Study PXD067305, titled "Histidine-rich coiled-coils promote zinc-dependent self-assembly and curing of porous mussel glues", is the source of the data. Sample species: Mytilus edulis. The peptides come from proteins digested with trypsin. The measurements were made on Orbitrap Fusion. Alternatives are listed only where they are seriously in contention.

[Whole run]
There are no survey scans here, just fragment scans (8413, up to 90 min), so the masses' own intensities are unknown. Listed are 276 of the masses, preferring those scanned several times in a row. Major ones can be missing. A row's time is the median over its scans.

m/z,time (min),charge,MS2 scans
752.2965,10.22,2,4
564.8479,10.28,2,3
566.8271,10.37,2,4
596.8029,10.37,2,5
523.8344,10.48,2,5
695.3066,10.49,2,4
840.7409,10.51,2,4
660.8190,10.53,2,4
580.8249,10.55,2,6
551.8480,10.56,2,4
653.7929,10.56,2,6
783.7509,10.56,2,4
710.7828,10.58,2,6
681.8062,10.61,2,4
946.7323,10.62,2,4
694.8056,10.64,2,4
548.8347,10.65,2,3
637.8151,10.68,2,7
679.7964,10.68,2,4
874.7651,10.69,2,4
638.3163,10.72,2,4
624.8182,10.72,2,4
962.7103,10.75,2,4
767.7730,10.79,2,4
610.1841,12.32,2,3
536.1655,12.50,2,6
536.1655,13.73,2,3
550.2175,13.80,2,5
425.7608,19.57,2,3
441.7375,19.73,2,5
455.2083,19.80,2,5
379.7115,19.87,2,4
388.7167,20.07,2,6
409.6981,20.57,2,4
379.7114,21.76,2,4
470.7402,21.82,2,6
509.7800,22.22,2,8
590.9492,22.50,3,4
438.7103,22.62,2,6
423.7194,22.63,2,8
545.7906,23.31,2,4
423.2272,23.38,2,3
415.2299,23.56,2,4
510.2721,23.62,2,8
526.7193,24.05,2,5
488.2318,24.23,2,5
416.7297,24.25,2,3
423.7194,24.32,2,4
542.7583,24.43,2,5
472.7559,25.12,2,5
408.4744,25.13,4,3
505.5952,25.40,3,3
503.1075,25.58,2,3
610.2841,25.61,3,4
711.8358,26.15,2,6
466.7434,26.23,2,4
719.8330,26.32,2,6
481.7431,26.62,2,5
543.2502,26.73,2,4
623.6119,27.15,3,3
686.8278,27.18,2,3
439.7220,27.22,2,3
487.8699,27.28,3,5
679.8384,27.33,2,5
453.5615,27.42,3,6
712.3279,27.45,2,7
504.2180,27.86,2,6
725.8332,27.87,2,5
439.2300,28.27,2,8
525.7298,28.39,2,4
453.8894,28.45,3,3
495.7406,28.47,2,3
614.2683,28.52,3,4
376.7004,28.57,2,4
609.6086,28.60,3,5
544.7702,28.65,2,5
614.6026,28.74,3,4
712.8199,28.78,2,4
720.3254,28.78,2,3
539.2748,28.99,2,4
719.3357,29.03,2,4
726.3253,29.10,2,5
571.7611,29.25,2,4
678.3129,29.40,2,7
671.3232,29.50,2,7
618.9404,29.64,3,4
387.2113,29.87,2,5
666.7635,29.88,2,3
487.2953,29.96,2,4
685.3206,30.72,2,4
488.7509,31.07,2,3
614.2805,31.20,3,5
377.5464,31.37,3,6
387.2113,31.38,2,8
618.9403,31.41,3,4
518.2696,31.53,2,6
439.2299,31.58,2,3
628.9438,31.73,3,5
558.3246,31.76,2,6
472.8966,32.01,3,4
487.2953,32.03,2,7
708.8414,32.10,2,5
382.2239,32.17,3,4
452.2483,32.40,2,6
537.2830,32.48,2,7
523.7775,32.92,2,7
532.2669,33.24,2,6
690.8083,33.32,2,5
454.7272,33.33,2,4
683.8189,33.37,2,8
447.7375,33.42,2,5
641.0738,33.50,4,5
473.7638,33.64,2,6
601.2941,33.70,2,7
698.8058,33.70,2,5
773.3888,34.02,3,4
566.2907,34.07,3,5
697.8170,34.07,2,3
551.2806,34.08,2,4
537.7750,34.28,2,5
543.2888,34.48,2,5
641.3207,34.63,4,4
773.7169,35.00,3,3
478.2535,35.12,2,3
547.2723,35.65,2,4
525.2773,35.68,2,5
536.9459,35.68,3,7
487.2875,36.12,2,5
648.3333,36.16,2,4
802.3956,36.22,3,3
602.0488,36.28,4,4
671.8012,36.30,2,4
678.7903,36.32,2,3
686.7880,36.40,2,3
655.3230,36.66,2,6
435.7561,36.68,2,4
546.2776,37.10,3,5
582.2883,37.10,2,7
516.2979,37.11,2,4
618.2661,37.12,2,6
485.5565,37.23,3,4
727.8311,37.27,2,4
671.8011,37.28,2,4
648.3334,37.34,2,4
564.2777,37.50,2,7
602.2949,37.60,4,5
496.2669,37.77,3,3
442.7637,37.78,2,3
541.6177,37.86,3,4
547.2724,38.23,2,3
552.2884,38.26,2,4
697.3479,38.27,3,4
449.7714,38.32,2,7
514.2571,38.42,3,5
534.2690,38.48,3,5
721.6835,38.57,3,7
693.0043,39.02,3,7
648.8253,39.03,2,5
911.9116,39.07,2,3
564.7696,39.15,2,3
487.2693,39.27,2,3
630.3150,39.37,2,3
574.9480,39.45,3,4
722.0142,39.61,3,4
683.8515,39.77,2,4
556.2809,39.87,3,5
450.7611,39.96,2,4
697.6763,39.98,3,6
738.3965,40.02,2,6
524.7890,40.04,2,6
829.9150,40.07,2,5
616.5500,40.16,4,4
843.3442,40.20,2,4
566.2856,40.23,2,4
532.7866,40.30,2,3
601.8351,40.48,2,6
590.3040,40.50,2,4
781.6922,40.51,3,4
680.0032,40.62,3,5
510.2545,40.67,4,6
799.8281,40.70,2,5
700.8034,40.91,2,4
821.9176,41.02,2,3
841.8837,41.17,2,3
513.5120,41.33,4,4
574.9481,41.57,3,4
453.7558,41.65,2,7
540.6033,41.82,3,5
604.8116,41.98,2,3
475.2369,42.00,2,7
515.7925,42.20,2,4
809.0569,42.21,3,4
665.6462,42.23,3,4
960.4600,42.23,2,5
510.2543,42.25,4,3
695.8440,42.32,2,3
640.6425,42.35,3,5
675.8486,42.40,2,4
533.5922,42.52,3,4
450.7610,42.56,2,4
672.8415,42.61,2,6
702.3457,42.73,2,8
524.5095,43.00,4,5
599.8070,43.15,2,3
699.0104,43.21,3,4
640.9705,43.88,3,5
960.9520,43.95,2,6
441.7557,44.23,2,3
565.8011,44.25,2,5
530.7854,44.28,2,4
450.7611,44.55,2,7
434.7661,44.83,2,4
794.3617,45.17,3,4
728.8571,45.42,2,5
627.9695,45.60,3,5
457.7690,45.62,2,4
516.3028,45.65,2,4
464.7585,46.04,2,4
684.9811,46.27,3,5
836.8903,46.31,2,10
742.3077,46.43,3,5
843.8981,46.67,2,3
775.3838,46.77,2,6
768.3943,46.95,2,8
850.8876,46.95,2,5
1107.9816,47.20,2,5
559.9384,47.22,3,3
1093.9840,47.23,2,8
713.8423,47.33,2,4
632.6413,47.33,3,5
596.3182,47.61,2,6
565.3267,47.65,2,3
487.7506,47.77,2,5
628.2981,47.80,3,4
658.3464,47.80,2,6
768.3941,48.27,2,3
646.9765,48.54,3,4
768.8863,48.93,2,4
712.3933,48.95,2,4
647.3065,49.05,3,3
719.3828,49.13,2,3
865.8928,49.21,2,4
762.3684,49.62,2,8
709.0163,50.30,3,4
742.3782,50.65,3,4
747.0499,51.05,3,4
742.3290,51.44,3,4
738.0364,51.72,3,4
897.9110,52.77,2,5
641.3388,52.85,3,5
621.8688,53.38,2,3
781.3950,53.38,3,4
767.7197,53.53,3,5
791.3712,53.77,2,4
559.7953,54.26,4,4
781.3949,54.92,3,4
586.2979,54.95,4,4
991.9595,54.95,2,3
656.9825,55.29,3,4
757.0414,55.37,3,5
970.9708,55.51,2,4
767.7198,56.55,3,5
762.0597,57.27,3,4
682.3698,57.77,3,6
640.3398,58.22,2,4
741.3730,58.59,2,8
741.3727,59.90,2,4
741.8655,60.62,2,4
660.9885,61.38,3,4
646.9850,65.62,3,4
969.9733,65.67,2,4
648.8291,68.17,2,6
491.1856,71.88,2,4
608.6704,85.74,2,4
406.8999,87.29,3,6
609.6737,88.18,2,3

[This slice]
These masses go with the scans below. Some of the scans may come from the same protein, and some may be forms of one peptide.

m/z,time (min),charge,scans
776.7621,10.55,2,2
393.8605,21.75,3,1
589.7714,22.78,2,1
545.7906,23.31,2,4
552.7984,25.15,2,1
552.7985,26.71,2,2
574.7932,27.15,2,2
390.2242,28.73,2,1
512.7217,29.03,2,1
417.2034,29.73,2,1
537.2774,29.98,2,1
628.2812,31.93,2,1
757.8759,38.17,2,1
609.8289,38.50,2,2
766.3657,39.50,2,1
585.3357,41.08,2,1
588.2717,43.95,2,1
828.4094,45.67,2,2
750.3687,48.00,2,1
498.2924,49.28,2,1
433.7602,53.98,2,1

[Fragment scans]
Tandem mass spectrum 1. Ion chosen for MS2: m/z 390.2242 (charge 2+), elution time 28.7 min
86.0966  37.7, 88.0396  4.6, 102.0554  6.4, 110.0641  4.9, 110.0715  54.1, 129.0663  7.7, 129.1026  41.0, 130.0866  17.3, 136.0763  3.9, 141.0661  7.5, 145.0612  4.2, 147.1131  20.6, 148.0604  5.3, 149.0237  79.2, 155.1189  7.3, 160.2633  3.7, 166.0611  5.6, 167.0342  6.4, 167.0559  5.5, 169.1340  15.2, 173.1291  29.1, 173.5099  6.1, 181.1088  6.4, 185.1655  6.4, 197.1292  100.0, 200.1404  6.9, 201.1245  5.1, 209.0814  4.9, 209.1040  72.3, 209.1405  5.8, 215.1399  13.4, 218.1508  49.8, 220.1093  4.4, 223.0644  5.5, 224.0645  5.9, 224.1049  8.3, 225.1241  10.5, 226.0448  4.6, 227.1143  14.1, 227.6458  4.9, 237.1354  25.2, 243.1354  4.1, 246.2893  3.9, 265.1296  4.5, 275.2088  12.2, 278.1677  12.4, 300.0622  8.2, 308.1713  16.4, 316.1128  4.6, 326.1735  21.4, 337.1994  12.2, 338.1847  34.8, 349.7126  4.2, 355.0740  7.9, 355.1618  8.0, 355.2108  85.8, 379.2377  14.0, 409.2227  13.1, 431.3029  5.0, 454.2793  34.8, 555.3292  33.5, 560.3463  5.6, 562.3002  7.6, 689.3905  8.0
Peptide matches:
- (-17.03)-QLTVHAK [75%]
- something unlisted [25%]
Source protein: SHSP domain-containing protein (MEDL_53683, A0A8S3UD50), if the peptide is right
Identified fragments: y1+ = 147.1131; y2+ = 218.1508; y3+ = 355.2108; y4+ = 454.2793; y4++ = 227.6458; y5+ = 555.3292; y5++ = 278.1677; b2+ = 225.1241; b3+ = 326.1735; b5+ = 562.3002; y1-H2O+ = 129.1026; y1-NH3+ = 130.0866; y2-H2O+ = 200.1404; y2-NH3+ = 201.1245; y3-H2O+ = 337.1994; y3-NH3+ = 338.1847; b6-H2O++ = 308.1713; a2+ = 197.1292; internal HA-CO = 181.1088; internal HA = 209.1040; internal VH-CO = 209.1405; internal LT = 215.1399; internal VH = 237.1354; internal TVHA = 409.2227; immonium L/I = 86.0966; immonium H = 110.0715

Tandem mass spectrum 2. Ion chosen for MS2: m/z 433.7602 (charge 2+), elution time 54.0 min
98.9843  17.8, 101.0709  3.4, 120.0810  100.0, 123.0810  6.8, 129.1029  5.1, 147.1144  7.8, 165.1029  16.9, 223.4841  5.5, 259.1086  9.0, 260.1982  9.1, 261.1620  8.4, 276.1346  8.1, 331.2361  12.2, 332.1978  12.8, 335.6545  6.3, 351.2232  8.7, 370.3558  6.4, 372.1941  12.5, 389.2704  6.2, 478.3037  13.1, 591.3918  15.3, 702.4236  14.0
Peptide matches:
- FQIFALK [98%]
Source protein: KY-like immunoglobulin-like domain-containing protein (MEDL_25273, A0A8S3S2V1)
Identified fragments: y1+ = 147.1144; y2+ = 260.1982; y3+ = 331.2361; y4+ = 478.3037; y5+ = 591.3918; b2+ = 276.1346; y1-H2O+ = 129.1029; y6-NH3+ = 702.4236; b2-NH3+ = 259.1086; b3-NH3+ = 372.1941; internal IF = 261.1620; internal IFA = 332.1978; immonium Q = 101.0709; immonium F = 120.0810

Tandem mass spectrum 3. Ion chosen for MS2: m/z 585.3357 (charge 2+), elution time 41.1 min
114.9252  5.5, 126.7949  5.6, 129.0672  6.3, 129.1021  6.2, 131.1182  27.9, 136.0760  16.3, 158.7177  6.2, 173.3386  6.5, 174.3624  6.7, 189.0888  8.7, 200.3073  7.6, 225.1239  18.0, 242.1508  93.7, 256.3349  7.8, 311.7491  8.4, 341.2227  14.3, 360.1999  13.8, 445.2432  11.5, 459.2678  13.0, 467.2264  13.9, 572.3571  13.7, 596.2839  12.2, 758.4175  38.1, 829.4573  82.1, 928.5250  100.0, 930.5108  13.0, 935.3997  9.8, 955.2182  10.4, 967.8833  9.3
Peptide matches:
- LQVAGEIVGGAR [99%]
Source protein: SLC25A12_13 (MEDL_17597, A0A8S3R2V2)
Identified fragments: y4+ = 360.1999; y5+ = 459.2678; y6+ = 572.3571; y8+ = 758.4175; y9+ = 829.4573; y10+ = 928.5250; b2+ = 242.1508; b3+ = 341.2227; b2-NH3+ = 225.1239; internal AG = 129.0672

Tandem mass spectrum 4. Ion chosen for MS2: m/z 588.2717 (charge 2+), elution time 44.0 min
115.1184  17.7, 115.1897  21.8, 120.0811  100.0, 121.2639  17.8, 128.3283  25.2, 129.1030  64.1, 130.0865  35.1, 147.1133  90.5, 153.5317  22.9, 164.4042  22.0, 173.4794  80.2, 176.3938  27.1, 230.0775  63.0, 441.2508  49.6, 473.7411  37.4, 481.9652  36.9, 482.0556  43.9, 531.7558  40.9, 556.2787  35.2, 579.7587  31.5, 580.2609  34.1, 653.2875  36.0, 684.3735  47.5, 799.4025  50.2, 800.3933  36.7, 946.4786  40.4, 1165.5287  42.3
Peptide matches:
- NDFDKDFFK [99%]
Source protein: SHSP domain-containing protein (MEDL_53683, A0A8S3UD50)
Identified fragments: y1+ = 147.1133; y3+ = 441.2508; y4+ = 556.2787; y5+ = 684.3735; y6+ = 799.4025; y7+ = 946.4786; y7++ = 473.7411; b2+ = 230.0775; y1-H2O+ = 129.1030; y1-NH3+ = 130.0865; p-NH3++ = 579.7587; immonium F = 120.0811; p-NH3++ isotope = 580.2609

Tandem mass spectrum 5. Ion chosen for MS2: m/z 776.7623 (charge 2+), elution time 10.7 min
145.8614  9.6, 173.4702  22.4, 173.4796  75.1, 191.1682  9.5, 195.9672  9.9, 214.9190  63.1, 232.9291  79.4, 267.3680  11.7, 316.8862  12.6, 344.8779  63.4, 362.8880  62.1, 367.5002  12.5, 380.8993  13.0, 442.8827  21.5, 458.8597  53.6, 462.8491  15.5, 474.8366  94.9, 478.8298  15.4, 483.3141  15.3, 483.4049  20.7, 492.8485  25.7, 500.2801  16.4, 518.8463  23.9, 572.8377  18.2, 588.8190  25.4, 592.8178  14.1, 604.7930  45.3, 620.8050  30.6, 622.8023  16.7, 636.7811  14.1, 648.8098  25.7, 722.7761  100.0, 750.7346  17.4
Peptide matches: no confident match

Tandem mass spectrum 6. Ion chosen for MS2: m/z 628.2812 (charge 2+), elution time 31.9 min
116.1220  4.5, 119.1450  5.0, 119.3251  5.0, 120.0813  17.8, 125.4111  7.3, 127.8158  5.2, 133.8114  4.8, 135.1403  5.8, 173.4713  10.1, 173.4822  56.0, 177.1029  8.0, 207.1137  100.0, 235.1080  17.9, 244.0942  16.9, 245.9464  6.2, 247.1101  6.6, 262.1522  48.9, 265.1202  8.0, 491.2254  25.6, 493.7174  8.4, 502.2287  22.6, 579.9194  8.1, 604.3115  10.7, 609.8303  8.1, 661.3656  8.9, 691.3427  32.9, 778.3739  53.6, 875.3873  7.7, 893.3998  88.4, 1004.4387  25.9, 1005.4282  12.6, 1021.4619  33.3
Peptide matches:
- SFQDSSLNDSR [99%]
Source protein: PLS3 (MEDL_23495, A0A8S3RSA0)
Identified fragments: y2+ = 262.1522; y4+ = 491.2254; y5+ = 604.3115; y6+ = 691.3427; y7+ = 778.3739; y8+ = 893.3998; y9+ = 1021.4619; b2+ = 235.1080; y8-H2O+ = 875.3873; y9-NH3+ = 1004.4387; y9-H2O++ = 502.2287; a2+ = 207.1137; internal QD = 244.0942; immonium F = 120.0813

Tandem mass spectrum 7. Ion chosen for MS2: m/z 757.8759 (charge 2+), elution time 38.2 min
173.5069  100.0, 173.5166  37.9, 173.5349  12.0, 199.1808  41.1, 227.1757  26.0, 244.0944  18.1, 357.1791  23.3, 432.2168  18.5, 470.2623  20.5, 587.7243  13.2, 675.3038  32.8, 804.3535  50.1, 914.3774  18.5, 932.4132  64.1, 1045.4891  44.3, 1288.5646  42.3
Peptide matches:
- LLDQIQENEQER [99%]
Source protein: Cilia- and flagella-associated protein 45 (MEDL_63011, A0A8S3V946)
Identified fragments: y3+ = 432.2168; y5+ = 675.3038; y6+ = 804.3535; y7+ = 932.4132; y8+ = 1045.4891; y10+ = 1288.5646; b2+ = 227.1757; b4+ = 470.2623; a2+ = 199.1808; internal DQ = 244.0944; internal LDQ = 357.1791

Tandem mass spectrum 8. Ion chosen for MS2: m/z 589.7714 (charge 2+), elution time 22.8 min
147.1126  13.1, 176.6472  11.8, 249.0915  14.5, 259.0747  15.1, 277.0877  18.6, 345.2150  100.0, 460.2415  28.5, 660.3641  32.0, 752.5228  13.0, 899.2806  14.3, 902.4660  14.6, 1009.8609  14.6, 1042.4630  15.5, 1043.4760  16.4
Peptide matches:
- M(+15.99)ENQTVDPTK [99%]
Source protein: Annexin (MEDL_5833, A0A8S3Q2H6)
Identified fragments: y1+ = 147.1126; y3+ = 345.2150; y4+ = 460.2415; y6+ = 660.3641; y8+ = 902.4660; b2+ = 277.0877; b2-H2O+ = 259.0747; a2+ = 249.0915

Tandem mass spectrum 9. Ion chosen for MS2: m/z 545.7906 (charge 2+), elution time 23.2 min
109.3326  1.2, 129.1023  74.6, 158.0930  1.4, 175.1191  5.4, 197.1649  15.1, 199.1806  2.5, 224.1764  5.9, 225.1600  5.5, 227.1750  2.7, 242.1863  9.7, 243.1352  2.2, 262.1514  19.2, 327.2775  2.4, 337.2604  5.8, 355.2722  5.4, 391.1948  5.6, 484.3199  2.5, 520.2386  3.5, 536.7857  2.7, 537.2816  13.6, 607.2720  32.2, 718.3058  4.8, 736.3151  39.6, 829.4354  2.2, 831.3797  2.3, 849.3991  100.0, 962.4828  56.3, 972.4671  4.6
Peptide matches:
- KLLESEESR [99%]
Identified fragments: y1+ = 175.1191; y2+ = 262.1514; y3+ = 391.1948; y4+ = 520.2386; y5+ = 607.2720; y6+ = 736.3151; y7+ = 849.3991; y8+ = 962.4828; b2+ = 242.1863; b3+ = 355.2722; b4+ = 484.3199; b7+ = 829.4354; y1-NH3+ = 158.0930; y6-H2O+ = 718.3058; y7-H2O+ = 831.3797; b2-H2O+ = 224.1764; b2-NH3+ = 225.1600; b3-H2O+ = 337.2604; a3+ = 327.2775; p-H2O++ = 536.7857; p-NH3++ = 537.2816; internal LL-CO = 199.1806; internal LL = 227.1750; internal LE = 243.1352

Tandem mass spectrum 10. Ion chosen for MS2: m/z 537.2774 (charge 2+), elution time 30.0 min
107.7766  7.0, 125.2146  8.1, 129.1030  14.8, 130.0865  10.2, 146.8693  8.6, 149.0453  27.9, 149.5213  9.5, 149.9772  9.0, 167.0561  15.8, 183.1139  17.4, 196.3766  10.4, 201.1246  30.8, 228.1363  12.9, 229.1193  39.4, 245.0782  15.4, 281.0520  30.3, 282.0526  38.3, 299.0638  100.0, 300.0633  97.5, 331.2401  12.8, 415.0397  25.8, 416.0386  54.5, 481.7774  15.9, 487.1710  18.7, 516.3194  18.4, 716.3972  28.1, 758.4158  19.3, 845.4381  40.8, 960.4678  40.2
Peptide matches:
- LDEAEGQALK [99%]
Source protein: MYH6_7 (MEDL_36671, A0A8S3SYT5)
Identified fragments: y5+ = 516.3194; y7+ = 716.3972; y8+ = 845.4381; y9+ = 960.4678; b2+ = 229.1193; y1-H2O+ = 129.1030; y1-NH3+ = 130.0865; a2+ = 201.1246

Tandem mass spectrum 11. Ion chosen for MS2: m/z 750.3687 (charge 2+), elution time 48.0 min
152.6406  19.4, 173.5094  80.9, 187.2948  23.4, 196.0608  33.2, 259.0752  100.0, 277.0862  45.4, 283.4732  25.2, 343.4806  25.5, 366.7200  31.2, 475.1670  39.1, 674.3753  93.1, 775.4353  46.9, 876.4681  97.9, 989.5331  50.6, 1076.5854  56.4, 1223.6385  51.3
Peptide matches:
- EM(+15.99)FSLTTPE(+14.02)SSLK [35%]
- something unlisted [65%]
Source protein: SHSP domain-containing protein (MEDL_53683, A0A8S3UD50), if the peptide is right
Identified fragments: y6+ = 674.3753; y8+ = 876.4681; y10+ = 1076.5854; y11+ = 1223.6385; b2+ = 277.0862; b2-H2O+ = 259.0752

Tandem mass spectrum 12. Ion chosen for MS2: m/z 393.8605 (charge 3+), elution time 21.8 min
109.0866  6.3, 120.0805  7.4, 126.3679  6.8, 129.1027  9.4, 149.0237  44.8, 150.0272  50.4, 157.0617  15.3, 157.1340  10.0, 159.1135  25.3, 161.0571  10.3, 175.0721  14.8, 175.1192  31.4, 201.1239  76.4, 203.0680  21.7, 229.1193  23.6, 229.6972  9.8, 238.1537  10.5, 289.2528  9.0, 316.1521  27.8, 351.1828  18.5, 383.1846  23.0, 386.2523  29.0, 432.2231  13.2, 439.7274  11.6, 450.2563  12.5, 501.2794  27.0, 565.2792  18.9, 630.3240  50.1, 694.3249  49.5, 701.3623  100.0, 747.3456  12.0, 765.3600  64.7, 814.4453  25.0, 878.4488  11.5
Peptide matches:
- VSDLAEDM(+15.99)KR [99%]
Source protein: Transgelin (MEDL_50287, A0A8S3UAI8)
Identified fragments: y1+ = 175.1192; y3+ = 450.2563; y4+ = 565.2792; y5+ = 694.3249; y6+ = 765.3600; y6++ = 383.1846; y7+ = 878.4488; y7++ = 439.7274; y3-CH4SO+ = 386.2523; y4-CH4SO+ = 501.2794; y5-CH4SO+ = 630.3240; y6-CH4SO+ = 701.3623; y6-H2O+ = 747.3456; y6-CH4SO++ = 351.1828; y7-CH4SO+ = 814.4453; a2+ = 159.1135; internal SDL = 316.1521

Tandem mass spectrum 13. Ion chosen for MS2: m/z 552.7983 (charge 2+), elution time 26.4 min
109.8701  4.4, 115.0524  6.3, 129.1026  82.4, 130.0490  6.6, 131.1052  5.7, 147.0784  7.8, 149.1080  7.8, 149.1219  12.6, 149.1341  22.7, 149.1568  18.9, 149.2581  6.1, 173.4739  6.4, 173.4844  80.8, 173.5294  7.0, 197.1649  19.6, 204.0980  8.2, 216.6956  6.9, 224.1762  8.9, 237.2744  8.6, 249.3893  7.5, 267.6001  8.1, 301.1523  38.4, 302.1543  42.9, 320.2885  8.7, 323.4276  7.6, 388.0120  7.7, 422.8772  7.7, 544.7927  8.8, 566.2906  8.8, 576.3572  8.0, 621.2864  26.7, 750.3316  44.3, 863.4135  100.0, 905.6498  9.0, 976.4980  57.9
Peptide matches:
- KLLESE(+14.02)ESR [45%]
- KLLESEE(+14.02)SR [45%]
- something unlisted [10%]
Positional isomers that this scan does not fully resolve.
Identified fragments for the leading candidate: y5+ = 621.2864; y6+ = 750.3316; y7+ = 863.4135; y8+ = 976.4980; b2-H2O+ = 224.1762

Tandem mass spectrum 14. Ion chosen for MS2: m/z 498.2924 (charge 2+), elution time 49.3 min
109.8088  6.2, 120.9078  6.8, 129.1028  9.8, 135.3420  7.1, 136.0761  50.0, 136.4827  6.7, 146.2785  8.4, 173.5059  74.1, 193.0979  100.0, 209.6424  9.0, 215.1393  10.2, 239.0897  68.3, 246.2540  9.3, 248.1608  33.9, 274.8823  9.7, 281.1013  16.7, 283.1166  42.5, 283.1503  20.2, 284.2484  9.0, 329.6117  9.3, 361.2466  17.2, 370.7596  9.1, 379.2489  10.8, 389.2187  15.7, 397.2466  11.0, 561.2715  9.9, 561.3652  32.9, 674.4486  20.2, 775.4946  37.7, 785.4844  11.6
Peptide matches:
- GYTLSLLTK [90%]
Source protein: PLS3 (MEDL_23495, A0A8S3RSA0)
Identified fragments: y2+ = 248.1608; y3+ = 361.2466; y5+ = 561.3652; y6+ = 674.4486; y7+ = 775.4946; y1-H2O+ = 129.1028; y7-H2O++ = 379.2489; a2+ = 193.0979; internal TL = 215.1393; immonium Y = 136.0761

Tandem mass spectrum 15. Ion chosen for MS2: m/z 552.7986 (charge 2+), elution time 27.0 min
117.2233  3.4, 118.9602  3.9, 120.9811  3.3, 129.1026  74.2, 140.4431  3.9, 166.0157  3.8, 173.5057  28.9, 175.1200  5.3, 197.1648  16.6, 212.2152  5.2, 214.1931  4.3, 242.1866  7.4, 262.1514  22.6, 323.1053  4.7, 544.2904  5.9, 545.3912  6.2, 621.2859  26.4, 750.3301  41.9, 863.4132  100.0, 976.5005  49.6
Peptide matches:
- KLLESE(+14.02)ESR [45%]
- KLLESEE(+14.02)SR [45%]
Positional isomers that this scan does not fully resolve.
Identified fragments for the leading candidate: y1+ = 175.1200; y2+ = 262.1514; y5+ = 621.2859; y6+ = 750.3301; y7+ = 863.4132; y8+ = 976.5005; b2+ = 242.1866; a2+ = 214.1931; p-NH3++ = 544.2904

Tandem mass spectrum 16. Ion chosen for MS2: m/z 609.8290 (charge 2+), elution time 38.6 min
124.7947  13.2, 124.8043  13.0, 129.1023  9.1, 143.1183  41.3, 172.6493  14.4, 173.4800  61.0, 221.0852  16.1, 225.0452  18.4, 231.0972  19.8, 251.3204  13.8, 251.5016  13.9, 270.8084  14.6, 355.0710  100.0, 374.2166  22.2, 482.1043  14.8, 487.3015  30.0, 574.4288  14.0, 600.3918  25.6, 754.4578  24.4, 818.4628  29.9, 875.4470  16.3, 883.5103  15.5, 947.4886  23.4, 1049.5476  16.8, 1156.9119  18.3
Peptide matches:
- AVTEAM(+15.99)LIQAR [99%]
Source protein: Cilia- and flagella-associated protein 45 (MEDL_63011, A0A8S3V946)
Identified fragments: y3+ = 374.2166; y4+ = 487.3015; y5+ = 600.3918; y7+ = 818.4628; y8+ = 947.4886; y7-CH4SO+ = 754.4578; y8-CH4SO+ = 883.5103; a2+ = 143.1183

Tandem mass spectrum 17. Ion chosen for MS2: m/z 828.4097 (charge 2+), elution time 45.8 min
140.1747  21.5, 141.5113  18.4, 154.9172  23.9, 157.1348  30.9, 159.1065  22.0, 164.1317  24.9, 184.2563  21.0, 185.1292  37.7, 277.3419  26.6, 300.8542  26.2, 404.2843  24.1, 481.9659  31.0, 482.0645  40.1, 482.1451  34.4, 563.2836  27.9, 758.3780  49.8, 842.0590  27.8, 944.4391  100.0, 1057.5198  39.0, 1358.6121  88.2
Peptide matches:
- ALIGEDIGEGPS(+27.99)NVEK [35%]
- something unlisted [65%]
Source protein: Transgelin (MEDL_50287, A0A8S3UAI8), if the peptide is right
Identified fragments: y7+ = 758.3780; y9+ = 944.4391; y10+ = 1057.5198; y13+ = 1358.6121; b2+ = 185.1292; a2+ = 157.1348

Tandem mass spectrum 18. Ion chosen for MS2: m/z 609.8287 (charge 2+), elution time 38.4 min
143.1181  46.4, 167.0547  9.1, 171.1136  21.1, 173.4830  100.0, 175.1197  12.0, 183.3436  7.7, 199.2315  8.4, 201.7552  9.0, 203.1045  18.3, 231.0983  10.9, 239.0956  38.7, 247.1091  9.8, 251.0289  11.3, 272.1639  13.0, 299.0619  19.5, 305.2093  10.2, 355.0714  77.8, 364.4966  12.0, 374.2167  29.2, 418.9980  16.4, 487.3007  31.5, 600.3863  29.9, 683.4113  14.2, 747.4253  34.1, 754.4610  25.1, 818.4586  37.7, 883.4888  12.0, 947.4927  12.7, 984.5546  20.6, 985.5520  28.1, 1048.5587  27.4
Same precursor as scan 16 and at about the same time. Recurring here: scan 16's y3+, y4+, y5+ and y7+.
Peptide matches:
- AVTEAM(+15.99)LIQAR [99%]
Source protein: Cilia- and flagella-associated protein 45 (MEDL_63011, A0A8S3V946)
Identified fragments: y1+ = 175.1197; y3+ = 374.2167; y4+ = 487.3007; y5+ = 600.3863; y6+ = 747.4253; y7+ = 818.4586; y9+ = 1048.5587; b2+ = 171.1136; b3+ = 272.1639; y7-CH4SO+ = 754.4610; y9-CH4SO+ = 984.5546; a2+ = 143.1181

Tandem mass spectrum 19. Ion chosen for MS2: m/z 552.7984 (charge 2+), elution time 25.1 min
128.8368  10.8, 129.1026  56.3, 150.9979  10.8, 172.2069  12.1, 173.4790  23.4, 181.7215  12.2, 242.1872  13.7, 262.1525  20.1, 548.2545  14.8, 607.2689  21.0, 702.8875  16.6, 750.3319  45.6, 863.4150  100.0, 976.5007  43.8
Against scan 9, this peptide measures about 14.02 Da heavier. Shared peaks include that scan's b2+, y2+ and y5+. Shifted by that mass: that scan's y6+ to 750.3319, y7+ to 863.4150, y8+ to 976.5007.
Peptide matches:
- KLLE(+14.02)SEESR [80%]
- something unlisted [20%]
Identified fragments: y2+ = 262.1525; y5+ = 607.2689; y6+ = 750.3319; y7+ = 863.4150; y8+ = 976.5007; b2+ = 242.1872

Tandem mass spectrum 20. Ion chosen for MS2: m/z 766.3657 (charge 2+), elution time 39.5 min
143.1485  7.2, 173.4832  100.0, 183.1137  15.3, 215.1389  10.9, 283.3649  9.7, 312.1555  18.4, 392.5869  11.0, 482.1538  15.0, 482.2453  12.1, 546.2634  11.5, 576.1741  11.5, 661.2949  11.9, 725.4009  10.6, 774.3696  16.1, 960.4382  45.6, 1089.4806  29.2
Peptide matches:
- VTELEGELDNEQR [90%]
Source protein: MYH6_7 (MEDL_36671, A0A8S3SYT5)
Identified fragments: y4+ = 546.2634; y5+ = 661.2949; y6+ = 774.3696; y8+ = 960.4382; y9+ = 1089.4806; b2-H2O+ = 183.1137; b3-H2O+ = 312.1555

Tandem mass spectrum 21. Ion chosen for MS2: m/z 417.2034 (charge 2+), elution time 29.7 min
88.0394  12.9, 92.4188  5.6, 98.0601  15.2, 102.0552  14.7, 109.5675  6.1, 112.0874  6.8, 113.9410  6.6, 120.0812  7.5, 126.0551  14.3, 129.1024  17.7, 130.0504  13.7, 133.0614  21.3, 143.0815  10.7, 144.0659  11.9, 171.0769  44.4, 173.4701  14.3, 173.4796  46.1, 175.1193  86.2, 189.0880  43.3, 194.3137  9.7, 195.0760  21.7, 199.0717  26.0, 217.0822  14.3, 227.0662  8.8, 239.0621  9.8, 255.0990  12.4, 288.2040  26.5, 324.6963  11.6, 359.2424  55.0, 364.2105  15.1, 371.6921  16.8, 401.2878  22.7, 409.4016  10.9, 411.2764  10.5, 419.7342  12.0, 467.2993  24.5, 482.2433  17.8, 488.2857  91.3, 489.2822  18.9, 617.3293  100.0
Peptide matches:
- DTEEALR [85%]
- something unlisted [15%]
Source protein: Paramyosin (MEDL_24660, A0A8S3RM96)
Identified fragments: y1+ = 175.1193; y2+ = 288.2040; y3+ = 359.2424; y4+ = 488.2857; y5+ = 617.3293; b2+ = 217.0822; b2-H2O+ = 199.0717; a1+ = 88.0394; a2+ = 189.0880; immonium E = 102.0552; immonium R-NH3 = 112.0874

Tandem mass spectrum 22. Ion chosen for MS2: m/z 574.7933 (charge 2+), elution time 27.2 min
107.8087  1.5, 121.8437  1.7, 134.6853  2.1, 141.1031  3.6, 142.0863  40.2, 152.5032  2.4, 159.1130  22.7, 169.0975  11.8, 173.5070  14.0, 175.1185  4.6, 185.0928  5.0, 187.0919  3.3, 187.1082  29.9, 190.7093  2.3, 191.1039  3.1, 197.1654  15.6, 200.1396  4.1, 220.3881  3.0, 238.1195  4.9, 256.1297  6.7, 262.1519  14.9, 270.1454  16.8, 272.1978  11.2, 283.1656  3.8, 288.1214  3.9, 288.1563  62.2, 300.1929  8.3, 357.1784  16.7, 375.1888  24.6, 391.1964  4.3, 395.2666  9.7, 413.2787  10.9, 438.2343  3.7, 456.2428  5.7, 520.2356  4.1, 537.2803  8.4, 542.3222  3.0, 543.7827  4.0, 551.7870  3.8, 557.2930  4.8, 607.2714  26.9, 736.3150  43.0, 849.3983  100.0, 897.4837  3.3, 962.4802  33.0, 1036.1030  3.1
Compared with scan 9, the neutral mass is about 58.01 Da heavier. Recurring here: scan 9's y1+, y2+, y3+, y4+, y5+, y6+, y7+ and y8+. Shifted by that mass: scan 9's b2+ to 300.1929, b3+ to 413.2787, b4+ to 542.3222.
Peptide matches:
- K(+58.01)LLESEESR [75%]
- something unlisted [25%]
Identified fragments: y1+ = 175.1185; y2+ = 262.1519; y3+ = 391.1964; y4+ = 520.2356; y5+ = 607.2714; y6+ = 736.3150; y7+ = 849.3983; y8+ = 962.4802; b2+ = 300.1929; b3+ = 413.2787; b4+ = 542.3222; b2-NH3+ = 283.1656; b3-H2O+ = 395.2666; a1+ = 159.1130; a2+ = 272.1978

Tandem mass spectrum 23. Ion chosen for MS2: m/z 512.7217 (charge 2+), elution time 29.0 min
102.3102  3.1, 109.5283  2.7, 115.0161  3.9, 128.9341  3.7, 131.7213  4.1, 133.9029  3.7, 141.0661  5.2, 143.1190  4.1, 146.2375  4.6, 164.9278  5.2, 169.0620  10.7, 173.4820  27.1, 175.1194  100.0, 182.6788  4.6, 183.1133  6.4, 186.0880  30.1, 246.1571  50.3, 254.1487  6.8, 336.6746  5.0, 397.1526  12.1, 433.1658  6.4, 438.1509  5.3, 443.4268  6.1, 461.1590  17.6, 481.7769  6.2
Peptide matches: unknown

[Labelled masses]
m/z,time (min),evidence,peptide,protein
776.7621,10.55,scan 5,no label,-
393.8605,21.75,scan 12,VSDLAEDM(+15.99)KR,Transgelin (A0A8S3UAI8)
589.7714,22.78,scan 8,M(+15.99)ENQTVDPTK,Annexin (A0A8S3Q2H6)
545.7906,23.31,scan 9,KLLESEESR,-
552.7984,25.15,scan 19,KLLE(+14.02)SEESR (uncertain),-
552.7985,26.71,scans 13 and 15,KLLESE(+14.02)ESR (site uncertain),-
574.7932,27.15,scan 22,K(+58.01)LLESEESR (uncertain),-
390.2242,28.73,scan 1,(-17.03)-QLTVHAK (uncertain),"SHSP domain-containing protein (A0A8S3UD50), if the peptide is right"
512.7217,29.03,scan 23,no label,-
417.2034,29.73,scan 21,DTEEALR,Paramyosin (A0A8S3RM96)
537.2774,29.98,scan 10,LDEAEGQALK,MYH6_7 (A0A8S3SYT5)
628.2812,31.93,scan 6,SFQDSSLNDSR,PLS3 (A0A8S3RSA0)
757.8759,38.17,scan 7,LLDQIQENEQER,Cilia- and flagella-associated protein 45 (A0A8S3V946)
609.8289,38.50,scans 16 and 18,AVTEAM(+15.99)LIQAR,Cilia- and flagella-associated protein 45 (A0A8S3V946)
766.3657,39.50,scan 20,VTELEGELDNEQR,MYH6_7 (A0A8S3SYT5)
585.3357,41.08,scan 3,LQVAGEIVGGAR,SLC25A12_13 (A0A8S3R2V2)
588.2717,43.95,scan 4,NDFDKDFFK,SHSP domain-containing protein (A0A8S3UD50)
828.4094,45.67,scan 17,ALIGEDIGEGPS(+27.99)NVEK (only a guess),"Transgelin (A0A8S3UAI8), if the peptide is right"
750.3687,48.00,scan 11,EM(+15.99)FSLTTPE(+14.02)SSLK (only a guess),"SHSP domain-containing protein (A0A8S3UD50), if the peptide is right"
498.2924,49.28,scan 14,GYTLSLLTK,PLS3 (A0A8S3RSA0)
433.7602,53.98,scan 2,FQIFALK,KY-like immunoglobulin-like domain-containing protein (A0A8S3S2V1)

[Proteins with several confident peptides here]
- Scans 6 and 14: 2 peptides of PLS3 (MEDL_23495, A0A8S3RSA0). These scans cover residues 302-310 and 342-352 of its 433 residues.
- Scans 7, 16 and 18: 2 peptides of Cilia- and flagella-associated protein 45 (MEDL_63011, A0A8S3V946). These scans cover residues 271-282 and 424-434 of its 583 residues.
- Scans 10 and 20: 2 peptides of MYH6_7 (MEDL_36671, A0A8S3SYT5). These scans cover residues 1774-1783 and 1796-1808 of its 1920 residues.